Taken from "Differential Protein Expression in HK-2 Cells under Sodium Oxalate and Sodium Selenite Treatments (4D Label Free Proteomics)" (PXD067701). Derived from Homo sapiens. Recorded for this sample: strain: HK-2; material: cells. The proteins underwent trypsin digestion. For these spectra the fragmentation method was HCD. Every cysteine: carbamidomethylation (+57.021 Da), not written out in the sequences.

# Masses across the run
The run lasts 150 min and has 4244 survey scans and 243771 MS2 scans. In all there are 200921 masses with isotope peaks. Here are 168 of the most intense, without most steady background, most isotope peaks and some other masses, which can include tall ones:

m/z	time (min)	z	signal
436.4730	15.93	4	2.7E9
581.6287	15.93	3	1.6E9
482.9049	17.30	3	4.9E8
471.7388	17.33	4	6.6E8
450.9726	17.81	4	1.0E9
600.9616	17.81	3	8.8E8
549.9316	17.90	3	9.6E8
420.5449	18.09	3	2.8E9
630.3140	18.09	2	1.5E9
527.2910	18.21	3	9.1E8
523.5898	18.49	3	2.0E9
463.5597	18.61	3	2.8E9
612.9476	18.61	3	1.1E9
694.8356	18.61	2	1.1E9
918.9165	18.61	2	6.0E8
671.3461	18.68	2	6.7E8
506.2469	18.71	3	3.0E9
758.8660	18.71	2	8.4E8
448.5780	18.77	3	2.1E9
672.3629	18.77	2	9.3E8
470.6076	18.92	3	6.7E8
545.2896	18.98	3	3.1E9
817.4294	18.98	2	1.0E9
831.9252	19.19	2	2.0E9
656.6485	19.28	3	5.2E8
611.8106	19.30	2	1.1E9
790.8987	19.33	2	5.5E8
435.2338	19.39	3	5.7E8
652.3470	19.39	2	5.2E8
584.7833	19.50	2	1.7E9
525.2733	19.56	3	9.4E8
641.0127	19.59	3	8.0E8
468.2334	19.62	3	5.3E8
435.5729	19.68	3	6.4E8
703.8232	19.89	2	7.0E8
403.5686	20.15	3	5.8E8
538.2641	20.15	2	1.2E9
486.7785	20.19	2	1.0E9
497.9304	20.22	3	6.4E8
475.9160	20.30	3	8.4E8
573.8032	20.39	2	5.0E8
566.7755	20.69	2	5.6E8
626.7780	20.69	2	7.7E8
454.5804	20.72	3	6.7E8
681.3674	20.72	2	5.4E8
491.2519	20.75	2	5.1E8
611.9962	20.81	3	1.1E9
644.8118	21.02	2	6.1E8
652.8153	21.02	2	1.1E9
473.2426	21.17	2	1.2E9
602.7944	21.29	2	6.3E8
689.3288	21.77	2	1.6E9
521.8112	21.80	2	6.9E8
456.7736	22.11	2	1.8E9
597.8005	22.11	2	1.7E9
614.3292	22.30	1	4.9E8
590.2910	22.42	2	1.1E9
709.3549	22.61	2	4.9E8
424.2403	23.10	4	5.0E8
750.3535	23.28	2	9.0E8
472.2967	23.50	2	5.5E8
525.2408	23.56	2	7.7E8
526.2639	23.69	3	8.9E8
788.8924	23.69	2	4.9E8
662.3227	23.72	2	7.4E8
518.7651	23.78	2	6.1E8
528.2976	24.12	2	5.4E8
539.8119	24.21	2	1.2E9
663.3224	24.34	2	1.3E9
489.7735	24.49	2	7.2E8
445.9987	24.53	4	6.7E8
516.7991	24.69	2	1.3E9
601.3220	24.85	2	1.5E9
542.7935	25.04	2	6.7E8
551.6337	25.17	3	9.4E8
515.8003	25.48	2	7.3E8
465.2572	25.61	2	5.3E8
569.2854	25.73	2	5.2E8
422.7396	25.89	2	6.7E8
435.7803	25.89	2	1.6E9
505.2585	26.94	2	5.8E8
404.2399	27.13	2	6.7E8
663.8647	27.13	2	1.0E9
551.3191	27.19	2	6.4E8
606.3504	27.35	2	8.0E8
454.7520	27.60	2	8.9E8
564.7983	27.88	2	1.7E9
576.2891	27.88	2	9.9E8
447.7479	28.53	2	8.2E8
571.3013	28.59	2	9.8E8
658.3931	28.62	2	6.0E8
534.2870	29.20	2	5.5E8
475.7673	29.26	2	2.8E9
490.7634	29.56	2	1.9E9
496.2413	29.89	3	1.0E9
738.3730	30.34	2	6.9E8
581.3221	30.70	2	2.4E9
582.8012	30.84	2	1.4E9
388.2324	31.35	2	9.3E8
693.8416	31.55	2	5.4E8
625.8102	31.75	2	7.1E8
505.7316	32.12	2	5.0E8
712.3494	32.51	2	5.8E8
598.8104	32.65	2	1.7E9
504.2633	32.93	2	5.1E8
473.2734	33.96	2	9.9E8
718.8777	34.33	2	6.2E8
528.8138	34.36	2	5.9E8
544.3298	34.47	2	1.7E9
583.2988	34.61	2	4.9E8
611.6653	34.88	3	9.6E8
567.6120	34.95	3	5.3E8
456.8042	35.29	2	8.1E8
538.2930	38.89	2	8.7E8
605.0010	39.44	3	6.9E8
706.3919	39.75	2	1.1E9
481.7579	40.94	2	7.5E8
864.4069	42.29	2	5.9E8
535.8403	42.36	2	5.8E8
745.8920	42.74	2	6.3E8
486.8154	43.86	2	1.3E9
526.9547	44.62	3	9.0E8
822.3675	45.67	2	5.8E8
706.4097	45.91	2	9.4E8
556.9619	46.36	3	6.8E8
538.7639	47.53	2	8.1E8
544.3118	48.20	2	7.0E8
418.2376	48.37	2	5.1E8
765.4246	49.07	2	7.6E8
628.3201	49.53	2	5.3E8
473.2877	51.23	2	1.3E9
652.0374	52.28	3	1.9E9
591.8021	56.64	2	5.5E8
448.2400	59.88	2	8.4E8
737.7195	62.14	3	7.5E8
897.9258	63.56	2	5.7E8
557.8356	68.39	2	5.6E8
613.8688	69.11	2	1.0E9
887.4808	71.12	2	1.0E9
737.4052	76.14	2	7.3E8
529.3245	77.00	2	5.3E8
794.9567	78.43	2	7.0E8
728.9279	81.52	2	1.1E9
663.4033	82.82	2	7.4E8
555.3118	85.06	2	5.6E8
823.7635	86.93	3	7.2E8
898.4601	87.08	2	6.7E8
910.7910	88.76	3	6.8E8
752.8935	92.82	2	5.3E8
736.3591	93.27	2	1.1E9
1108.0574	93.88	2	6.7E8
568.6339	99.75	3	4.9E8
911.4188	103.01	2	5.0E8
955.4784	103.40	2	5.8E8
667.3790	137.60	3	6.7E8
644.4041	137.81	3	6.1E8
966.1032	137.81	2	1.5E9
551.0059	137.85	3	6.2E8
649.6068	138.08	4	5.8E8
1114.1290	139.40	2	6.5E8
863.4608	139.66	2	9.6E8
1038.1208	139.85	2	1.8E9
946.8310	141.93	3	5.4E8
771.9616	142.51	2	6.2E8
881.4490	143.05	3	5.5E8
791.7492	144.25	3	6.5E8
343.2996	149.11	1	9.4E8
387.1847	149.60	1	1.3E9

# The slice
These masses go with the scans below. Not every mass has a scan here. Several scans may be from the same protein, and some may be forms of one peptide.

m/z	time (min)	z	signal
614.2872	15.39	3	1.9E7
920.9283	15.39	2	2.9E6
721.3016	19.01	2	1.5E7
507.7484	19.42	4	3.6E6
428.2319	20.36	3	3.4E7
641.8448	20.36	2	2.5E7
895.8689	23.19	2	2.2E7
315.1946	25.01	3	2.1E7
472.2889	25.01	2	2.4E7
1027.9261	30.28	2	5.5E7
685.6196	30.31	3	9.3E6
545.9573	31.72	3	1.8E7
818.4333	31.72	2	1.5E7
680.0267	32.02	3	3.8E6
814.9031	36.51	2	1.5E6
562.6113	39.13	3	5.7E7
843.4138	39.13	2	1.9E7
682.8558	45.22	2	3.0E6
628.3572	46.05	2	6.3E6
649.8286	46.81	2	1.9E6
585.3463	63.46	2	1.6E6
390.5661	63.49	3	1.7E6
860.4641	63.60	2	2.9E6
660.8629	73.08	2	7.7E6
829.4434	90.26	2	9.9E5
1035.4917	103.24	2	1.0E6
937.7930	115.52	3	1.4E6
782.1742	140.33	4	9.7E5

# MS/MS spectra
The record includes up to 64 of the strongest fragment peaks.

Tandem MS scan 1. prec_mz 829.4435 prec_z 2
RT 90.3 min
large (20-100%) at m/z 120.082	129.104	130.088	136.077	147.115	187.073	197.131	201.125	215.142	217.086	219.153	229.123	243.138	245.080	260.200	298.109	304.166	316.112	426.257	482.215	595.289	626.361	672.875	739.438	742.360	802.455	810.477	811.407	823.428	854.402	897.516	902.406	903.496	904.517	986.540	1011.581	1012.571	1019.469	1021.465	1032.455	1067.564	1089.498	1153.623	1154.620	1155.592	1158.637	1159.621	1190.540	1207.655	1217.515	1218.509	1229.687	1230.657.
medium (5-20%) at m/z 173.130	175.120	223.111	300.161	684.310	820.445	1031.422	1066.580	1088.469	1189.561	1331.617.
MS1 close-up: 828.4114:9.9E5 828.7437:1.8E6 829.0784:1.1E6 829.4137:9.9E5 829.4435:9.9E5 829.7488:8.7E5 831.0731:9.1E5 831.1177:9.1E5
Candidates, best first:
#1 EDALAFNSAISLPGPR: 0.99
Ion assignments: immonium F 120.082, y_1 175.120, a_2 217.086, b_2 245.080, b_3-H2O 298.109, b_3 316.112, y_6 626.361, y_7 739.438, y_8 810.477, y_9 897.516, b_9-NH3 902.406, y_11 1158.637, y_12 1229.687

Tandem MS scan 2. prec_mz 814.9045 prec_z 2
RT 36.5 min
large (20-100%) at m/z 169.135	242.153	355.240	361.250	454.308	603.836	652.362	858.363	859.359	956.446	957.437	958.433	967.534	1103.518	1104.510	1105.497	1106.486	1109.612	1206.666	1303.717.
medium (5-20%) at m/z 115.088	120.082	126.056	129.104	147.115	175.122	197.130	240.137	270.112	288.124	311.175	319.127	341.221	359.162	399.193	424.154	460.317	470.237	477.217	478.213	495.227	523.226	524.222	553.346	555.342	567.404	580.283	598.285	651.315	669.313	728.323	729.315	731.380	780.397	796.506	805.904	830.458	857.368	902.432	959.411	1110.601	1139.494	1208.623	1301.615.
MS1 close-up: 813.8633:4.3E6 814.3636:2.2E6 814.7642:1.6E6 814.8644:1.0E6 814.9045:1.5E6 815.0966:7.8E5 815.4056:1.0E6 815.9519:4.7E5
Candidates, best first:
#1 CWDSIHVVEVQEK: 0.35
#2 something unlisted: 0.65
Ion assignments: y_1-H2O 129.104, y_1 147.115, a_2 319.127, y_6 731.380, y_7 830.458, y_8 967.534

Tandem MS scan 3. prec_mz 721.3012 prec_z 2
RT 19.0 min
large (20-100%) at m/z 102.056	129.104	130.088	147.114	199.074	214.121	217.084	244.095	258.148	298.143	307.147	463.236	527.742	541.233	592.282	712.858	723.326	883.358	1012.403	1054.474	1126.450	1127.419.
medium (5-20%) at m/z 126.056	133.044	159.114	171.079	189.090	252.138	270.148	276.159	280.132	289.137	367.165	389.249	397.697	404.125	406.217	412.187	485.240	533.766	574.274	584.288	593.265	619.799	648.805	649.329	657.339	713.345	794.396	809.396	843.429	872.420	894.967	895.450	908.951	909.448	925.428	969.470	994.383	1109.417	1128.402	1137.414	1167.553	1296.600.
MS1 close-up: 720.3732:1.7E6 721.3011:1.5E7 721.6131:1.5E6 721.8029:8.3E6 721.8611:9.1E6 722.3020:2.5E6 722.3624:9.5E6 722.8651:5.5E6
Candidates, best first:
#1 ESVNECMEGVCK: 0.99
Ion assignments: a_1 102.056, y_1-H2O 129.104, y_1-NH3 130.088, immonium C(cam) 133.044, y_1 147.114, a_2 189.090, b_2-H2O 199.074, internal-VN 214.121, b_2 217.084, internal-NE 244.095, y_2-H2O 289.137, b_3-H2O 298.143, y_2 307.147, internal-NEC 404.125, y_3 406.217, b_4-H2O 412.187, y_4 463.236, b_5-H2O 541.233, y_5-H2O 574.274, y_5 592.282, y_6 723.326, y_7 883.358, y_8-H2O 994.383, y_8 1012.403, y_9-NH3 1109.417, y_9 1126.450

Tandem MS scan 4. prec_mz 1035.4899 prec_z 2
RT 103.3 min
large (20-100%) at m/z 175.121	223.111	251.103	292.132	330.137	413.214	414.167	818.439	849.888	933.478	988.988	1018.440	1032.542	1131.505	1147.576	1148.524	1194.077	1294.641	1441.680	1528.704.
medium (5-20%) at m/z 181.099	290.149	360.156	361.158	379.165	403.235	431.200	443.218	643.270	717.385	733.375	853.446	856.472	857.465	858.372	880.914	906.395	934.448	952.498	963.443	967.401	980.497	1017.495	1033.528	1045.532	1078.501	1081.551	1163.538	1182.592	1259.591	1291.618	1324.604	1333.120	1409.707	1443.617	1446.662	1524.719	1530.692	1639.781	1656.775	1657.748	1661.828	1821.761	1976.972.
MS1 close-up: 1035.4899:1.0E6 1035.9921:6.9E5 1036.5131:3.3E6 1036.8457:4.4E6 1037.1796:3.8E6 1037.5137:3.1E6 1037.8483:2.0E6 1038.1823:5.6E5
Candidates, best first:
#1 SYYQSFFDVDTSQVLDR: 0.99
Ion assignments: y_1 175.121, a_2 223.111, b_2 251.103, y_2 290.149, internal-YQ 292.132, internal-YQS 379.165, y_3 403.235, b_3 414.167, y_6 717.385, y_7 818.439, y_8 933.478, y_9 1032.542, y_10 1147.576, y_11 1294.641, y_12 1441.680, y_13 1528.704, y_14-NH3 1639.781, y_14 1656.775

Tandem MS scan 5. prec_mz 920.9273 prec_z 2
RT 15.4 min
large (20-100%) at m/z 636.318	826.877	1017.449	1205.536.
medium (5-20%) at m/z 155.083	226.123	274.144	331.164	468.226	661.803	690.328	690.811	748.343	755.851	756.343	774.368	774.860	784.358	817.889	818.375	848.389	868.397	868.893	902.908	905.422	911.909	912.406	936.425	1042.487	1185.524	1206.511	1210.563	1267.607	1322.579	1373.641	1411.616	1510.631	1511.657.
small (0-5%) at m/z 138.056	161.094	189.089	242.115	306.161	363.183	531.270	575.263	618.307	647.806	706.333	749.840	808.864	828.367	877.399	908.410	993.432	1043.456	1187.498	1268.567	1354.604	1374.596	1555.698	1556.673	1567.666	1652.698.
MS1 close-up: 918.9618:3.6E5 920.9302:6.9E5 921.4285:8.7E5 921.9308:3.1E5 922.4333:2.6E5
Candidates, best first:
#1 STPGSGSGPAHGPDPAHGPAS: 0.99
Ion assignments: internal-PG 155.083, a_2 161.094, b_2 189.089, internal-PGS 242.115, y_3 274.144, internal-PAH 306.161, y_4 331.164, internal-GPAH 363.183, y_5 468.226, internal-PAHGPA 531.270, internal-PAHGPD 575.263, y_7-H2O 618.307, y_7 636.318, y_16²⁺ 706.333, y_17²⁺ 749.840, b_17²⁺ 755.851, b_18²⁺ 784.358, y_19-H2O²⁺ 817.889, y_19²⁺ 826.877, y_9 848.389, b_20²⁺ 868.397, b_20²⁺+i 868.893, y_20²⁺ 877.399, y_10 905.422, prec-H2O²⁺ 911.909, prec-NH3²⁺ 912.406, b_11 936.425, b_12 993.432, y_11 1042.487, b_14-H2O 1187.498, b_14 1205.536, y_13 1210.563, y_14 1267.607, y_15 1354.604, b_16 1373.641, y_16 1411.616, y_18 1555.698, b_18 1567.666

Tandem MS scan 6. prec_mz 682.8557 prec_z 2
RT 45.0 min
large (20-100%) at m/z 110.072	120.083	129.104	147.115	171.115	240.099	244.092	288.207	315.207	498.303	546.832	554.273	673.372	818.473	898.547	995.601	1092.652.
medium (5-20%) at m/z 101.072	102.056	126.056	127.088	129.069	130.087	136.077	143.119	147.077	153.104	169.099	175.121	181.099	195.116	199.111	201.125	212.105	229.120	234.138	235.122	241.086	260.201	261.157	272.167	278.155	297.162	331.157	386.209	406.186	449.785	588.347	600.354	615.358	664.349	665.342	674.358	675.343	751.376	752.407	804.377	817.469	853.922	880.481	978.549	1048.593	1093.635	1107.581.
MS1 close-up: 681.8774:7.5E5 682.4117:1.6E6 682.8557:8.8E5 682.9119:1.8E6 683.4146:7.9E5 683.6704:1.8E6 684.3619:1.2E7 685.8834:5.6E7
Candidates, best first:
#1 EQSGSYIWVPAK: 0.55
#2 something unlisted: 0.45
Ion assignments: immonium Q 101.072, a_1 102.056, y_1-H2O 129.104, y_1-NH3 130.087, immonium Y 136.077, y_1 147.115, y_2-NH3 201.125, b_2-H2O 240.099, b_2-NH3 241.086, y_3 315.207, y_5 600.354, y_10 1107.581

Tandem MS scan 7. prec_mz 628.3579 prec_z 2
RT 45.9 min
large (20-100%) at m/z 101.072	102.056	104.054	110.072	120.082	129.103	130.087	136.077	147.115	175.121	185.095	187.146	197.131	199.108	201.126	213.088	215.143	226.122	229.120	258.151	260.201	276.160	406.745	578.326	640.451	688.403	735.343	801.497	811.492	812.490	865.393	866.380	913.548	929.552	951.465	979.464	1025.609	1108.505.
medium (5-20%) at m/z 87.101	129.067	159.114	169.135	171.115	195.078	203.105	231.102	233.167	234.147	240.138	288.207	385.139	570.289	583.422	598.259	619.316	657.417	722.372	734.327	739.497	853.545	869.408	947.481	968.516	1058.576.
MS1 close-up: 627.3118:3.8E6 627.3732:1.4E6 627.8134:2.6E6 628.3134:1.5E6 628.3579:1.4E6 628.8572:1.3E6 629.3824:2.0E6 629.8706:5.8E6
Candidates, best first:
#1 ETGDNVGPLIIK: 0.99
Ion assignments: a_1 102.056, y_1-H2O 129.103, y_1-NH3 130.087, y_1 147.115, a_2 203.105, b_2-H2O 213.088, b_2 231.102, y_2 260.201, b_4-H2O 385.139, y_5 583.422, b_6-H2O 598.259, y_6 640.451, y_7 739.497, y_8 853.545, b_9-H2O 865.393, b_9-NH3 866.380, b_10-NH3 979.464, y_10 1025.609

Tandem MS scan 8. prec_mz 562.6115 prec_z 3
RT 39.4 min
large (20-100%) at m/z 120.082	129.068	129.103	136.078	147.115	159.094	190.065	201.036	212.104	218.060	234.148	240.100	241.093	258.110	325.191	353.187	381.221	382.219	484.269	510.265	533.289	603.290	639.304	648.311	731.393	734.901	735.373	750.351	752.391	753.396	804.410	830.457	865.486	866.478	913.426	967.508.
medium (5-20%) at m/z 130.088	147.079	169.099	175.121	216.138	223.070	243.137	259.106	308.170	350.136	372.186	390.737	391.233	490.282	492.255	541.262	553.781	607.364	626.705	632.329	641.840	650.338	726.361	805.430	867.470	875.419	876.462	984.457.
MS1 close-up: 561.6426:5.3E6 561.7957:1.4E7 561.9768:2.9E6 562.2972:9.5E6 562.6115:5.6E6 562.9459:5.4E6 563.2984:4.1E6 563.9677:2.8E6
Candidates, best first:
#1 GCWDSIHVVEVQEK: 0.99
Ion assignments: y_1-H2O 129.103, y_1-NH3 130.088, y_1 147.115, immonium W 159.094, a_2 190.065, b_2 218.060, y_4-H2O²⁺ 243.137, y_8²⁺ 484.269, y_5 632.329, y_11²⁺ 641.840, y_12-NH3²⁺ 726.361, y_6 731.393, y_7 830.457, y_8 967.508

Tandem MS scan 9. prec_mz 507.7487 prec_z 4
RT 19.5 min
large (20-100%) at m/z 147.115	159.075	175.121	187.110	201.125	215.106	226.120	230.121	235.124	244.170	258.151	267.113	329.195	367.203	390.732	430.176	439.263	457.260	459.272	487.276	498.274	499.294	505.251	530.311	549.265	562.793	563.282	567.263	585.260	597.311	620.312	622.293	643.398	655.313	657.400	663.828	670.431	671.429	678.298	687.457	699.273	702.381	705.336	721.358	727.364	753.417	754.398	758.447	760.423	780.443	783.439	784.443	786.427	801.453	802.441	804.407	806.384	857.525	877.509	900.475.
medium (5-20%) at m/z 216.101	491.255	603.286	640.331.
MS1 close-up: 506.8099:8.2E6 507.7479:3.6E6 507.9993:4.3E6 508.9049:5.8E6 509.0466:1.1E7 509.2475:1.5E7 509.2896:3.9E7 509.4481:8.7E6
Candidates, best first:
#1 EKDETVSDCSPHIANIGR: 0.90
Ion assignments: y_1 175.121, b_2 258.151, y_7²⁺ 390.732, y_8²⁺ 439.263, y_4 459.272, y_5 530.311, y_10²⁺ 562.793, b_5-H2O 585.260, y_11²⁺ 620.312, y_6 643.398, y_12-NH3²⁺ 655.313, y_12²⁺ 663.828, y_8 877.509

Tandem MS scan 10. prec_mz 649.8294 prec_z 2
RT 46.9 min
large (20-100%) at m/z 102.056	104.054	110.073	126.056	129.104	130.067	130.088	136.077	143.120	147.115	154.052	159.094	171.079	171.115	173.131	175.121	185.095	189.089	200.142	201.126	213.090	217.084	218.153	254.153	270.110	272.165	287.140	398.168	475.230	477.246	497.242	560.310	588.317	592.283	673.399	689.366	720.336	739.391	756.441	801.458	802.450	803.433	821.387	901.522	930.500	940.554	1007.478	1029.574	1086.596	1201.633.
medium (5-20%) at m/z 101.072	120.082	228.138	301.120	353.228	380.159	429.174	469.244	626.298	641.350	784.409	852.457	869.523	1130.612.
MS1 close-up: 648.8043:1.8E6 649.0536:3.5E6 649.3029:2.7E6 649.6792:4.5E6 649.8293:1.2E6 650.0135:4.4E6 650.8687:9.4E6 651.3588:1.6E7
Candidates, best first:
#1 ETDTLINYMAK: 0.90
Ion assignments: a_1 102.056, immonium M 104.054, y_1-H2O 129.104, y_1-NH3 130.088, immonium Y 136.077, y_1 147.115, y_2-H2O 200.142, y_2-NH3 201.126, b_2-H2O 213.090, y_2 218.153, y_5 626.298, y_6 739.391

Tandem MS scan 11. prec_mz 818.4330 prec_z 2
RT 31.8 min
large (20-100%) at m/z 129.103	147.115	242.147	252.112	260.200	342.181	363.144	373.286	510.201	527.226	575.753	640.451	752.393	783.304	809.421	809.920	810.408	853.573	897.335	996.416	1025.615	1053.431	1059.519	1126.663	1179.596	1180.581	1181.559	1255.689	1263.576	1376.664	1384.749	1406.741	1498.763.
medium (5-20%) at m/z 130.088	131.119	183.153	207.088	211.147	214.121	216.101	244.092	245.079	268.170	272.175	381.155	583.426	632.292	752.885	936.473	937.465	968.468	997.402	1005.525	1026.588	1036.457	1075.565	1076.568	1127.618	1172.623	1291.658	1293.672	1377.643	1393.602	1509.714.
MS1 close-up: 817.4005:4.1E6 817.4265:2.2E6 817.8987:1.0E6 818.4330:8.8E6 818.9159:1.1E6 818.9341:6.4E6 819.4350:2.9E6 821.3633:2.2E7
Relative to scan 7, this peptide measures about 380.15 Da heavier. The peaks in common include that scan's y_1, y_2, y_5, y_6 and y_10.
Candidates, best first:
#1 HNEETGDNVGPLIIK: 0.99
Ion assignments: y_1-H2O 129.103, y_1-NH3 130.088, y_1 147.115, internal-PL-CO 183.153, internal-PL 211.147, internal-NV 214.121, b_2 252.112, y_2 260.200, internal-GPL 268.170, b_3-H2O 363.144, y_3 373.286, b_3 381.155, b_4 510.201, b_10²⁺ 527.226, b_11²⁺ 575.753, y_5 583.426, b_12²⁺ 632.292, y_6 640.451, b_7 783.304, prec-H2O²⁺ 809.421, prec-NH3²⁺ 809.920, y_8 853.573, b_8 897.335, b_9 996.416, y_10 1025.615, b_10 1053.431, y_11 1126.663, y_12 1255.689, b_12 1263.576, b_13 1376.664, y_13 1384.749

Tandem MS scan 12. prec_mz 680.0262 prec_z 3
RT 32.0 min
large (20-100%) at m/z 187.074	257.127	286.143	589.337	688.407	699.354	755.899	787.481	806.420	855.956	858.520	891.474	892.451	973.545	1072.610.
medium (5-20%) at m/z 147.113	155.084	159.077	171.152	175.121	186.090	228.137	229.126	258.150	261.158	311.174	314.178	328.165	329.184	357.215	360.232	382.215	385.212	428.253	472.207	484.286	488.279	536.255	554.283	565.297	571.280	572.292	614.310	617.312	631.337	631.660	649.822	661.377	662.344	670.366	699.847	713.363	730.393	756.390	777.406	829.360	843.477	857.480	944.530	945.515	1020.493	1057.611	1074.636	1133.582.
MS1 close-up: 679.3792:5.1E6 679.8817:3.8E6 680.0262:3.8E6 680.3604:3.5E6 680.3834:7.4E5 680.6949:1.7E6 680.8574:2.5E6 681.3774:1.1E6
Candidates, best first:
#1 AGQAVTIVAQYRPEEYSR: 0.90
Ion assignments: y_1 175.121, b_3 257.127, b_4 328.165, y_4-H2O 536.255, y_10²⁺ 649.822, y_11²⁺ 699.354, y_12²⁺ 755.899, y_13²⁺ 806.420, y_14²⁺ 855.956, y_15²⁺ 891.474

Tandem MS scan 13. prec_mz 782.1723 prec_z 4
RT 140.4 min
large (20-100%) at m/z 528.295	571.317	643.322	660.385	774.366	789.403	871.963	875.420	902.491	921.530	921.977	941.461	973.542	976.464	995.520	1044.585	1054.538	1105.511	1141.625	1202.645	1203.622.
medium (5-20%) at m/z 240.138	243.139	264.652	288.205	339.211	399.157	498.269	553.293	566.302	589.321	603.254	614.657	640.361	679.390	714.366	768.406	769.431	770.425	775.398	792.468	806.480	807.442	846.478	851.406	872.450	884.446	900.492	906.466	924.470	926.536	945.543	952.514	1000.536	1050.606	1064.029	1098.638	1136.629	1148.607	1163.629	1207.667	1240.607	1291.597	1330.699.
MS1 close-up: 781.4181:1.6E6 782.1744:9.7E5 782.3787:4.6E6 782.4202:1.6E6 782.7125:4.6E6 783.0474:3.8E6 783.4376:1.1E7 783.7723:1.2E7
Candidates, best first:
#1 TQAILLEMVGDLPDADIKPPENVLFVCK: 0.90
Ion assignments: y_9²⁺ 553.293, y_16³⁺ 614.657, b_7 769.431, b_8 900.492, y_19²⁺ 1064.029, y_10 1202.645, y_11 1330.699

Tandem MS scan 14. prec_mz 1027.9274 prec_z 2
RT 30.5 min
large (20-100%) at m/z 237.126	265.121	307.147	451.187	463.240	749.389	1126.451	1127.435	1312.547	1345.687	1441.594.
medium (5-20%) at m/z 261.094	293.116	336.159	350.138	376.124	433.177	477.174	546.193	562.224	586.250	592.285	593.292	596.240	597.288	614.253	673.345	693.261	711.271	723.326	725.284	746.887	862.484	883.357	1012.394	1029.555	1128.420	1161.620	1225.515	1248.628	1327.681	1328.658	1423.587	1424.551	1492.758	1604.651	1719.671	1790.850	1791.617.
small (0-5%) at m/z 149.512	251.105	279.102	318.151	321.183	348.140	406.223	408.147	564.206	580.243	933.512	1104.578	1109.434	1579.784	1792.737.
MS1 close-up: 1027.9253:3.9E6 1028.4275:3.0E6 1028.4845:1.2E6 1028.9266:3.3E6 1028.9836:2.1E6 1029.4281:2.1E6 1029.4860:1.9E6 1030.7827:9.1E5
Relative to scan 3, the neutral mass is about 613.25 Da heavier. The peaks in common include scan 3's y_2, y_4, y_5, y_6, y_7, y_8 and y_9.
Candidates, best first:
#1 TYADYESVNECMEGVCK: 0.99
Ion assignments: a_2 237.126, internal-DY-CO 251.105, b_2 265.121, internal-DY 279.102, internal-YE 293.116, y_2 307.147, b_3-H2O 318.151, b_3 336.159, internal-YAD 350.138, internal-DYE 408.147, b_4-H2O 433.177, b_4 451.187, y_4 463.240, y_5 592.285, b_5-H2O 596.240, b_5 614.253, y_6 723.326, b_6-H2O 725.284, y_7 883.357, y_8 1012.394, y_9 1126.451, y_10 1225.515, y_11 1312.547, y_12-H2O 1423.587, y_12 1441.594, y_13 1604.651, y_14 1719.671
Likely also present: MEDTSFPSGGNAIGVNSASSK [z=2] - b_2 261.094, y_3 321.183, b_3 376.124, b_4 477.174, b_5 564.206, y_6 593.292, b_6 711.271, y_8 749.389, y_10 933.512, y_12 1104.578, y_14 1248.628, y_15 1345.687, y_16 1492.758, y_17 1579.784

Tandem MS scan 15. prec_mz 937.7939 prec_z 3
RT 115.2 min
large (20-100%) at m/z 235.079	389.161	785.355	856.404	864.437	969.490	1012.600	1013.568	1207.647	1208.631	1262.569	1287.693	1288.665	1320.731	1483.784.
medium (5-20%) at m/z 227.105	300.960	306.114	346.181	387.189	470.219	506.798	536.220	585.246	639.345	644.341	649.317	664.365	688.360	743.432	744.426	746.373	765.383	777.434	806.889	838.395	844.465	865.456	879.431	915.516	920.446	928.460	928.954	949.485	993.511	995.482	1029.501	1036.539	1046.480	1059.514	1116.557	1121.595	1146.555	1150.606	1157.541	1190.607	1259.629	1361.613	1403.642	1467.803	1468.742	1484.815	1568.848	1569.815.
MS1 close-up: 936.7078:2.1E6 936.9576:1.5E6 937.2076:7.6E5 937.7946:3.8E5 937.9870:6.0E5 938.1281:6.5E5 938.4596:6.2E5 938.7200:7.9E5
Candidates, best first:
#1 VDAYDRPELSLGSYEFLATVDYCK: 0.90
Ion assignments: y_3 470.219, y_4 585.246, y_6 785.355, y_7-H2O 838.395, y_7 856.404, y_8 969.490, b_9 1059.514, y_9 1116.557, b_10 1146.555, b_11 1259.629

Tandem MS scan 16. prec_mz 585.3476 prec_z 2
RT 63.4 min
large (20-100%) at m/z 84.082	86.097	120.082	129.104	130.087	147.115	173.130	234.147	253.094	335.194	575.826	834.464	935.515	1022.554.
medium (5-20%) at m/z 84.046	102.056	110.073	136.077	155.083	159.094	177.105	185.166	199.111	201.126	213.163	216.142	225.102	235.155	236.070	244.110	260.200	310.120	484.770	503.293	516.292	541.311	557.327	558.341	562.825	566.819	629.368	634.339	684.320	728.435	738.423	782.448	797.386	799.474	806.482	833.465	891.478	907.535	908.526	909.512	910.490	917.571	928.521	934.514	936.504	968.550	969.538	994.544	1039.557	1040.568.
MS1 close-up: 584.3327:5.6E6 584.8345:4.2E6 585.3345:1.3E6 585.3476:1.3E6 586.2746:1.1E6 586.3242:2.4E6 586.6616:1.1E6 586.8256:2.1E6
Candidates, best first:
#1 DHGFAGVILIK: 0.99
Ion assignments: immonium K-NH3 84.082, immonium L/I 86.097, immonium H 110.073, immonium F 120.082, y_1-H2O 129.104, y_1-NH3 130.087, y_1 147.115, a_2 225.102, b_2 253.094, y_2 260.200, b_3 310.120, b_10-H2O²⁺ 503.293, b_7 684.320, b_8 797.386, b_9 910.490

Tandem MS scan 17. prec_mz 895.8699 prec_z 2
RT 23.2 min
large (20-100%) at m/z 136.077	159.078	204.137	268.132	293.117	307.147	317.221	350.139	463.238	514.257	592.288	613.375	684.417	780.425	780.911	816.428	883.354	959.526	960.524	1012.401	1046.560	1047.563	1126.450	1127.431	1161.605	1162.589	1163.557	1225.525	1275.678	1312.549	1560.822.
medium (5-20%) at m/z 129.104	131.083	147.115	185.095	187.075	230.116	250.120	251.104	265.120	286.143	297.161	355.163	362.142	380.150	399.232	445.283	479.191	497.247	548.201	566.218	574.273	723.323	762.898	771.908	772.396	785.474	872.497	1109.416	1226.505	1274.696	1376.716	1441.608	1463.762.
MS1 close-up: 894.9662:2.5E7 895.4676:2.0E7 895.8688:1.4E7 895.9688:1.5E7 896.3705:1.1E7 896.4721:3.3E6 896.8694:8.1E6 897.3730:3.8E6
Against scan 14, the neutral mass is about 264.11 Da lighter. The peaks in common include that scan's y_5, y_6, y_7, y_8, y_9, y_10, y_11 and y_12. Shifted by that mass: scan 14's b_4 to 187.075 (b_2 here), b_5 to 350.139 (b_3 here).
Candidates, best first:
#1 ADYESVNECMEGVCK: 0.99
Ion assignments: y_1-H2O 129.104, immonium Y 136.077, y_1 147.115, a_2 159.078, b_2 187.075, internal-EGV-H2O 268.132, internal-EGV 286.143, y_2 307.147, b_3 350.139, internal-YES-H2O 362.142, internal-YES 380.150, y_4 463.238, b_4 479.191, b_5-H2O 548.201, b_5 566.218, y_5-H2O 574.273, y_5 592.288, y_6 723.323, y_7 883.354, y_8 1012.401, y_9-NH3 1109.416, y_9 1126.450, y_10 1225.525, y_11 1312.549, y_12 1441.608

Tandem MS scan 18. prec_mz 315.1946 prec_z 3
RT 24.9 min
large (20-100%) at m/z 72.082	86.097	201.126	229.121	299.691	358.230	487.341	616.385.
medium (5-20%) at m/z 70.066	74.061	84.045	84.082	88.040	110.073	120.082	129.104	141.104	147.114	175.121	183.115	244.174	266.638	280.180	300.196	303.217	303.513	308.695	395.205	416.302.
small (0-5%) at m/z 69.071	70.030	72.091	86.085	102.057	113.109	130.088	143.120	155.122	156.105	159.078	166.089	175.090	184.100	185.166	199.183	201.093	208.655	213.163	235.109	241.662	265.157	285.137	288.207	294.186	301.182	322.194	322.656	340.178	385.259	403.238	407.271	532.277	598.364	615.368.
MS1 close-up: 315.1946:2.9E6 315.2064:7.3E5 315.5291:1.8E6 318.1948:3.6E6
Candidates, best first:
#1 DLVEALKR: 0.99
Ion assignments: immonium V 72.082, immonium E-H2O 84.045, immonium K-NH3 84.082, immonium L/I 86.097, a_1 88.040, immonium E 102.057, y_1 175.121, internal-LV-CO 185.166, a_2 201.126, y_3²⁺ 208.655, internal-LV 213.163, b_2 229.121, y_4²⁺ 244.174, y_5-H2O²⁺ 299.691, a_3 300.196, y_2 303.217, y_5²⁺ 308.695, y_6²⁺ 358.230, y_3 416.302, y_4 487.341, y_5 616.385

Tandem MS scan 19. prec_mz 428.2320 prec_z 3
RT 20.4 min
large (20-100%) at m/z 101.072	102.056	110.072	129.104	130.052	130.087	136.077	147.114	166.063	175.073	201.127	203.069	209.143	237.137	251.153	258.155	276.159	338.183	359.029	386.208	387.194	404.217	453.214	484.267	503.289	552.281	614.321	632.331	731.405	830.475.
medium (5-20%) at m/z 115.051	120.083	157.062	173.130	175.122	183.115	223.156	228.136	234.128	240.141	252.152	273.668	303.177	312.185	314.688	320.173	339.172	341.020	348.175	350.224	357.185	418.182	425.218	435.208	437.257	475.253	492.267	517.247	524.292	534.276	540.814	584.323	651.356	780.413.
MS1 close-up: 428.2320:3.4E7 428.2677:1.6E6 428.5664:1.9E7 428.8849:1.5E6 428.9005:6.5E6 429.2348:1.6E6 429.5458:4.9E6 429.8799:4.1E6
Relative to scan 8, this peptide measures about 403.14 Da lighter. Shared peaks include that scan's y_1, y_5, y_6, y_7 and y_8²⁺.
Candidates, best first:
#1 DSIHVVEVQEK: 0.99
Ion assignments: immonium Q 101.072, immonium E 102.056, immonium H 110.072, y_1-H2O 129.104, y_1-NH3 130.087, y_1 147.114, internal-SI-CO 173.130, a_2 175.073, internal-SI-H2O 183.115, internal-SI 201.127, b_2 203.069, internal-HV-CO 209.143, internal-IH-CO 223.156, internal-VQ 228.136, internal-HV 237.137, internal-IH 251.153, y_4²⁺ 252.152, y_2 276.159, internal-SIH-H2O 320.173, internal-SIH 338.183, internal-IHV 350.224, y_3-H2O 386.208, y_3-NH3 387.194, y_3 404.217, a_4 425.218, b_4-H2O 435.208, internal-SIHV 437.257, b_4 453.214, y_8²⁺ 484.267, y_4 503.289, a_5 524.292, b_5-H2O 534.276, y_9²⁺ 540.814, b_5 552.281, y_10²⁺ 584.323, y_5-H2O 614.321, y_5 632.331, b_6 651.356, y_6 731.405, y_7 830.475

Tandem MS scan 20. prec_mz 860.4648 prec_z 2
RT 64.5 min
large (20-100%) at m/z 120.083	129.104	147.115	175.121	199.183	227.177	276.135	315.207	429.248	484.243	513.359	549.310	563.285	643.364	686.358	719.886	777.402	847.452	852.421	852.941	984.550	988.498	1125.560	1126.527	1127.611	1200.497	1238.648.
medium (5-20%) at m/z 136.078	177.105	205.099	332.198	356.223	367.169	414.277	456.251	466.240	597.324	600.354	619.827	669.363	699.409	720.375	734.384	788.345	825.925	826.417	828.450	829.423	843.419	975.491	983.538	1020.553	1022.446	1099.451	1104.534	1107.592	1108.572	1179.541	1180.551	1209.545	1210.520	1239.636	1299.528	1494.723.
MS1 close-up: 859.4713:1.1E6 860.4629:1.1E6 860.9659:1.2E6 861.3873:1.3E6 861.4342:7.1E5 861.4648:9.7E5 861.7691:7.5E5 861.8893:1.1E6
Candidates, best first:
#1 IIEEQSGSYIWVPAK: 0.99
Ion assignments: y_1-H2O 129.104, immonium Y 136.078, y_1 147.115, a_2 199.183, b_2 227.177, y_3 315.207, b_3 356.223, y_4 414.277, y_5 600.354, b_8-H2O 826.417, y_9 1020.553, y_10 1107.592

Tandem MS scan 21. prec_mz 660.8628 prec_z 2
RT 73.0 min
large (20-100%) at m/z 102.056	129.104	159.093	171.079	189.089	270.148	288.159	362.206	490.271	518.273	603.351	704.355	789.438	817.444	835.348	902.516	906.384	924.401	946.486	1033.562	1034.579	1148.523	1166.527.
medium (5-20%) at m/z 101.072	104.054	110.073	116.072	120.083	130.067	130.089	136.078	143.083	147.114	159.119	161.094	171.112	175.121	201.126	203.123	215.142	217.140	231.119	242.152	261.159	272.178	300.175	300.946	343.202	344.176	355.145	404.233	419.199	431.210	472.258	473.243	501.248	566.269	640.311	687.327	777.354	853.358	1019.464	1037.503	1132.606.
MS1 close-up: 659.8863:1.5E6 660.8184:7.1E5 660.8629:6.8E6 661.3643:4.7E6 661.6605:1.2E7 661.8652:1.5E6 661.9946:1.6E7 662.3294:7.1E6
Candidates, best first:
#1 STVMLWLQTNK: 0.99
Ion assignments: immonium Q 101.072, immonium M 104.054, y_1-H2O 129.104, y_1-NH3 130.089, y_1 147.114, immonium W 159.093, a_2 161.094, b_2-H2O 171.079, b_2 189.089, internal-TV 201.126, internal-VM-CO 203.123, internal-VM 231.119, internal-LQ 242.152, y_2 261.159, b_3-H2O 270.148, internal-LW-CO 272.178, b_3 288.159, internal-LW 300.175, internal-LQT 343.202, y_3 362.206, b_4 419.199, y_4-H2O 472.258, y_4-NH3 473.243, y_4 490.271, y_5 603.351, y_6 789.438, y_7 902.516, y_8 1033.562

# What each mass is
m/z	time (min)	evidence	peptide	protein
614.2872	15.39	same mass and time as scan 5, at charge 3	STPGSGSGPAHGPDPAHGPAS	MAFF
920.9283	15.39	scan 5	STPGSGSGPAHGPDPAHGPAS	MAFF
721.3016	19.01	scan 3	ESVNECMEGVCK	ERH
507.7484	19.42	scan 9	EKDETVSDCSPHIANIGR	CAPZB
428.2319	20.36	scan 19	DSIHVVEVQEK	CAPZB
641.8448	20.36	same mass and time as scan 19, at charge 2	DSIHVVEVQEK	CAPZB
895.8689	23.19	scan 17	ADYESVNECMEGVCK	ERH
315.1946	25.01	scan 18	DLVEALKR	CAPZB
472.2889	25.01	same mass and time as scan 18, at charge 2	DLVEALKR	CAPZB
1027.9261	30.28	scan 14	TYADYESVNECMEGVCK	ERH
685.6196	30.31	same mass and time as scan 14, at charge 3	TYADYESVNECMEGVCK	ERH
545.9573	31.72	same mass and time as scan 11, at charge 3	HNEETGDNVGPLIIK	CISD1
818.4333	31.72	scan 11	HNEETGDNVGPLIIK	CISD1
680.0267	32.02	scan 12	AGQAVTIVAQYRPEEYSR	DLG1
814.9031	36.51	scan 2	CWDSIHVVEVQEK (only a guess)	CAPZB, if the peptide is right
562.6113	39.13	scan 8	GCWDSIHVVEVQEK	CAPZB
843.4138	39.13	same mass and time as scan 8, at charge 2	GCWDSIHVVEVQEK	CAPZB
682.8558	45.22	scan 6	EQSGSYIWVPAK (uncertain)	DLG1, if the peptide is right
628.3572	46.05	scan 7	ETGDNVGPLIIK	CISD1
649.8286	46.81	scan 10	ETDTLINYMAK	SEC24C
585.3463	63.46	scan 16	DHGFAGVILIK	CAPZB
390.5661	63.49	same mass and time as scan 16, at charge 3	DHGFAGVILIK	CAPZB
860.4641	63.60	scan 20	IIEEQSGSYIWVPAK	DLG1
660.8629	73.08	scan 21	STVMLWLQTNK	CAPZB
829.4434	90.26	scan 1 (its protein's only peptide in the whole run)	EDALAFNSAISLPGPR	CCNA2 (rests on one peptide)
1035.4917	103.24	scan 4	SYYQSFFDVDTSQVLDR	YIPF2
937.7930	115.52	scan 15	VDAYDRPELSLGSYEFLATVDYCK	SEC24C
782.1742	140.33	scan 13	TQAILLEMVGDLPDADIKPPENVLFVCK	PPIL4

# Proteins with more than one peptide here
- Scans 3, 14 and 17: 3 peptides of Enhancer of rudimentary homolog (ERH, P84090). These scans cover residues 18-34 of its 104 residues.
- Scans 7 and 11: 2 peptides of CDGSH iron-sulfur domain-containing protein 1 (CISD1, Q9NZ45). These scans cover residues 90-104 of its 108 residues.
- Scans 8, 9, 16, 18, 19 and 21: 6 peptides of F-actin-capping protein subunit beta (CAPZB, P47756). These scans cover residues 125-135, 146-159, 171-181, 198-215 and 261-268 of its 272 residues. Scan 2 may belong here too.
- Scans 10 and 15: 2 peptides of Protein transport protein Sec24C (SEC24C, P53992). These scans cover residues 471-494 and 843-853 of its 1094 residues.
- Scans 12 and 20: 2 peptides of Disks large homolog 1 (DLG1, Q12959). These scans cover residues 535-552 and 887-901 of its 904 residues. Scan 6 may belong here too.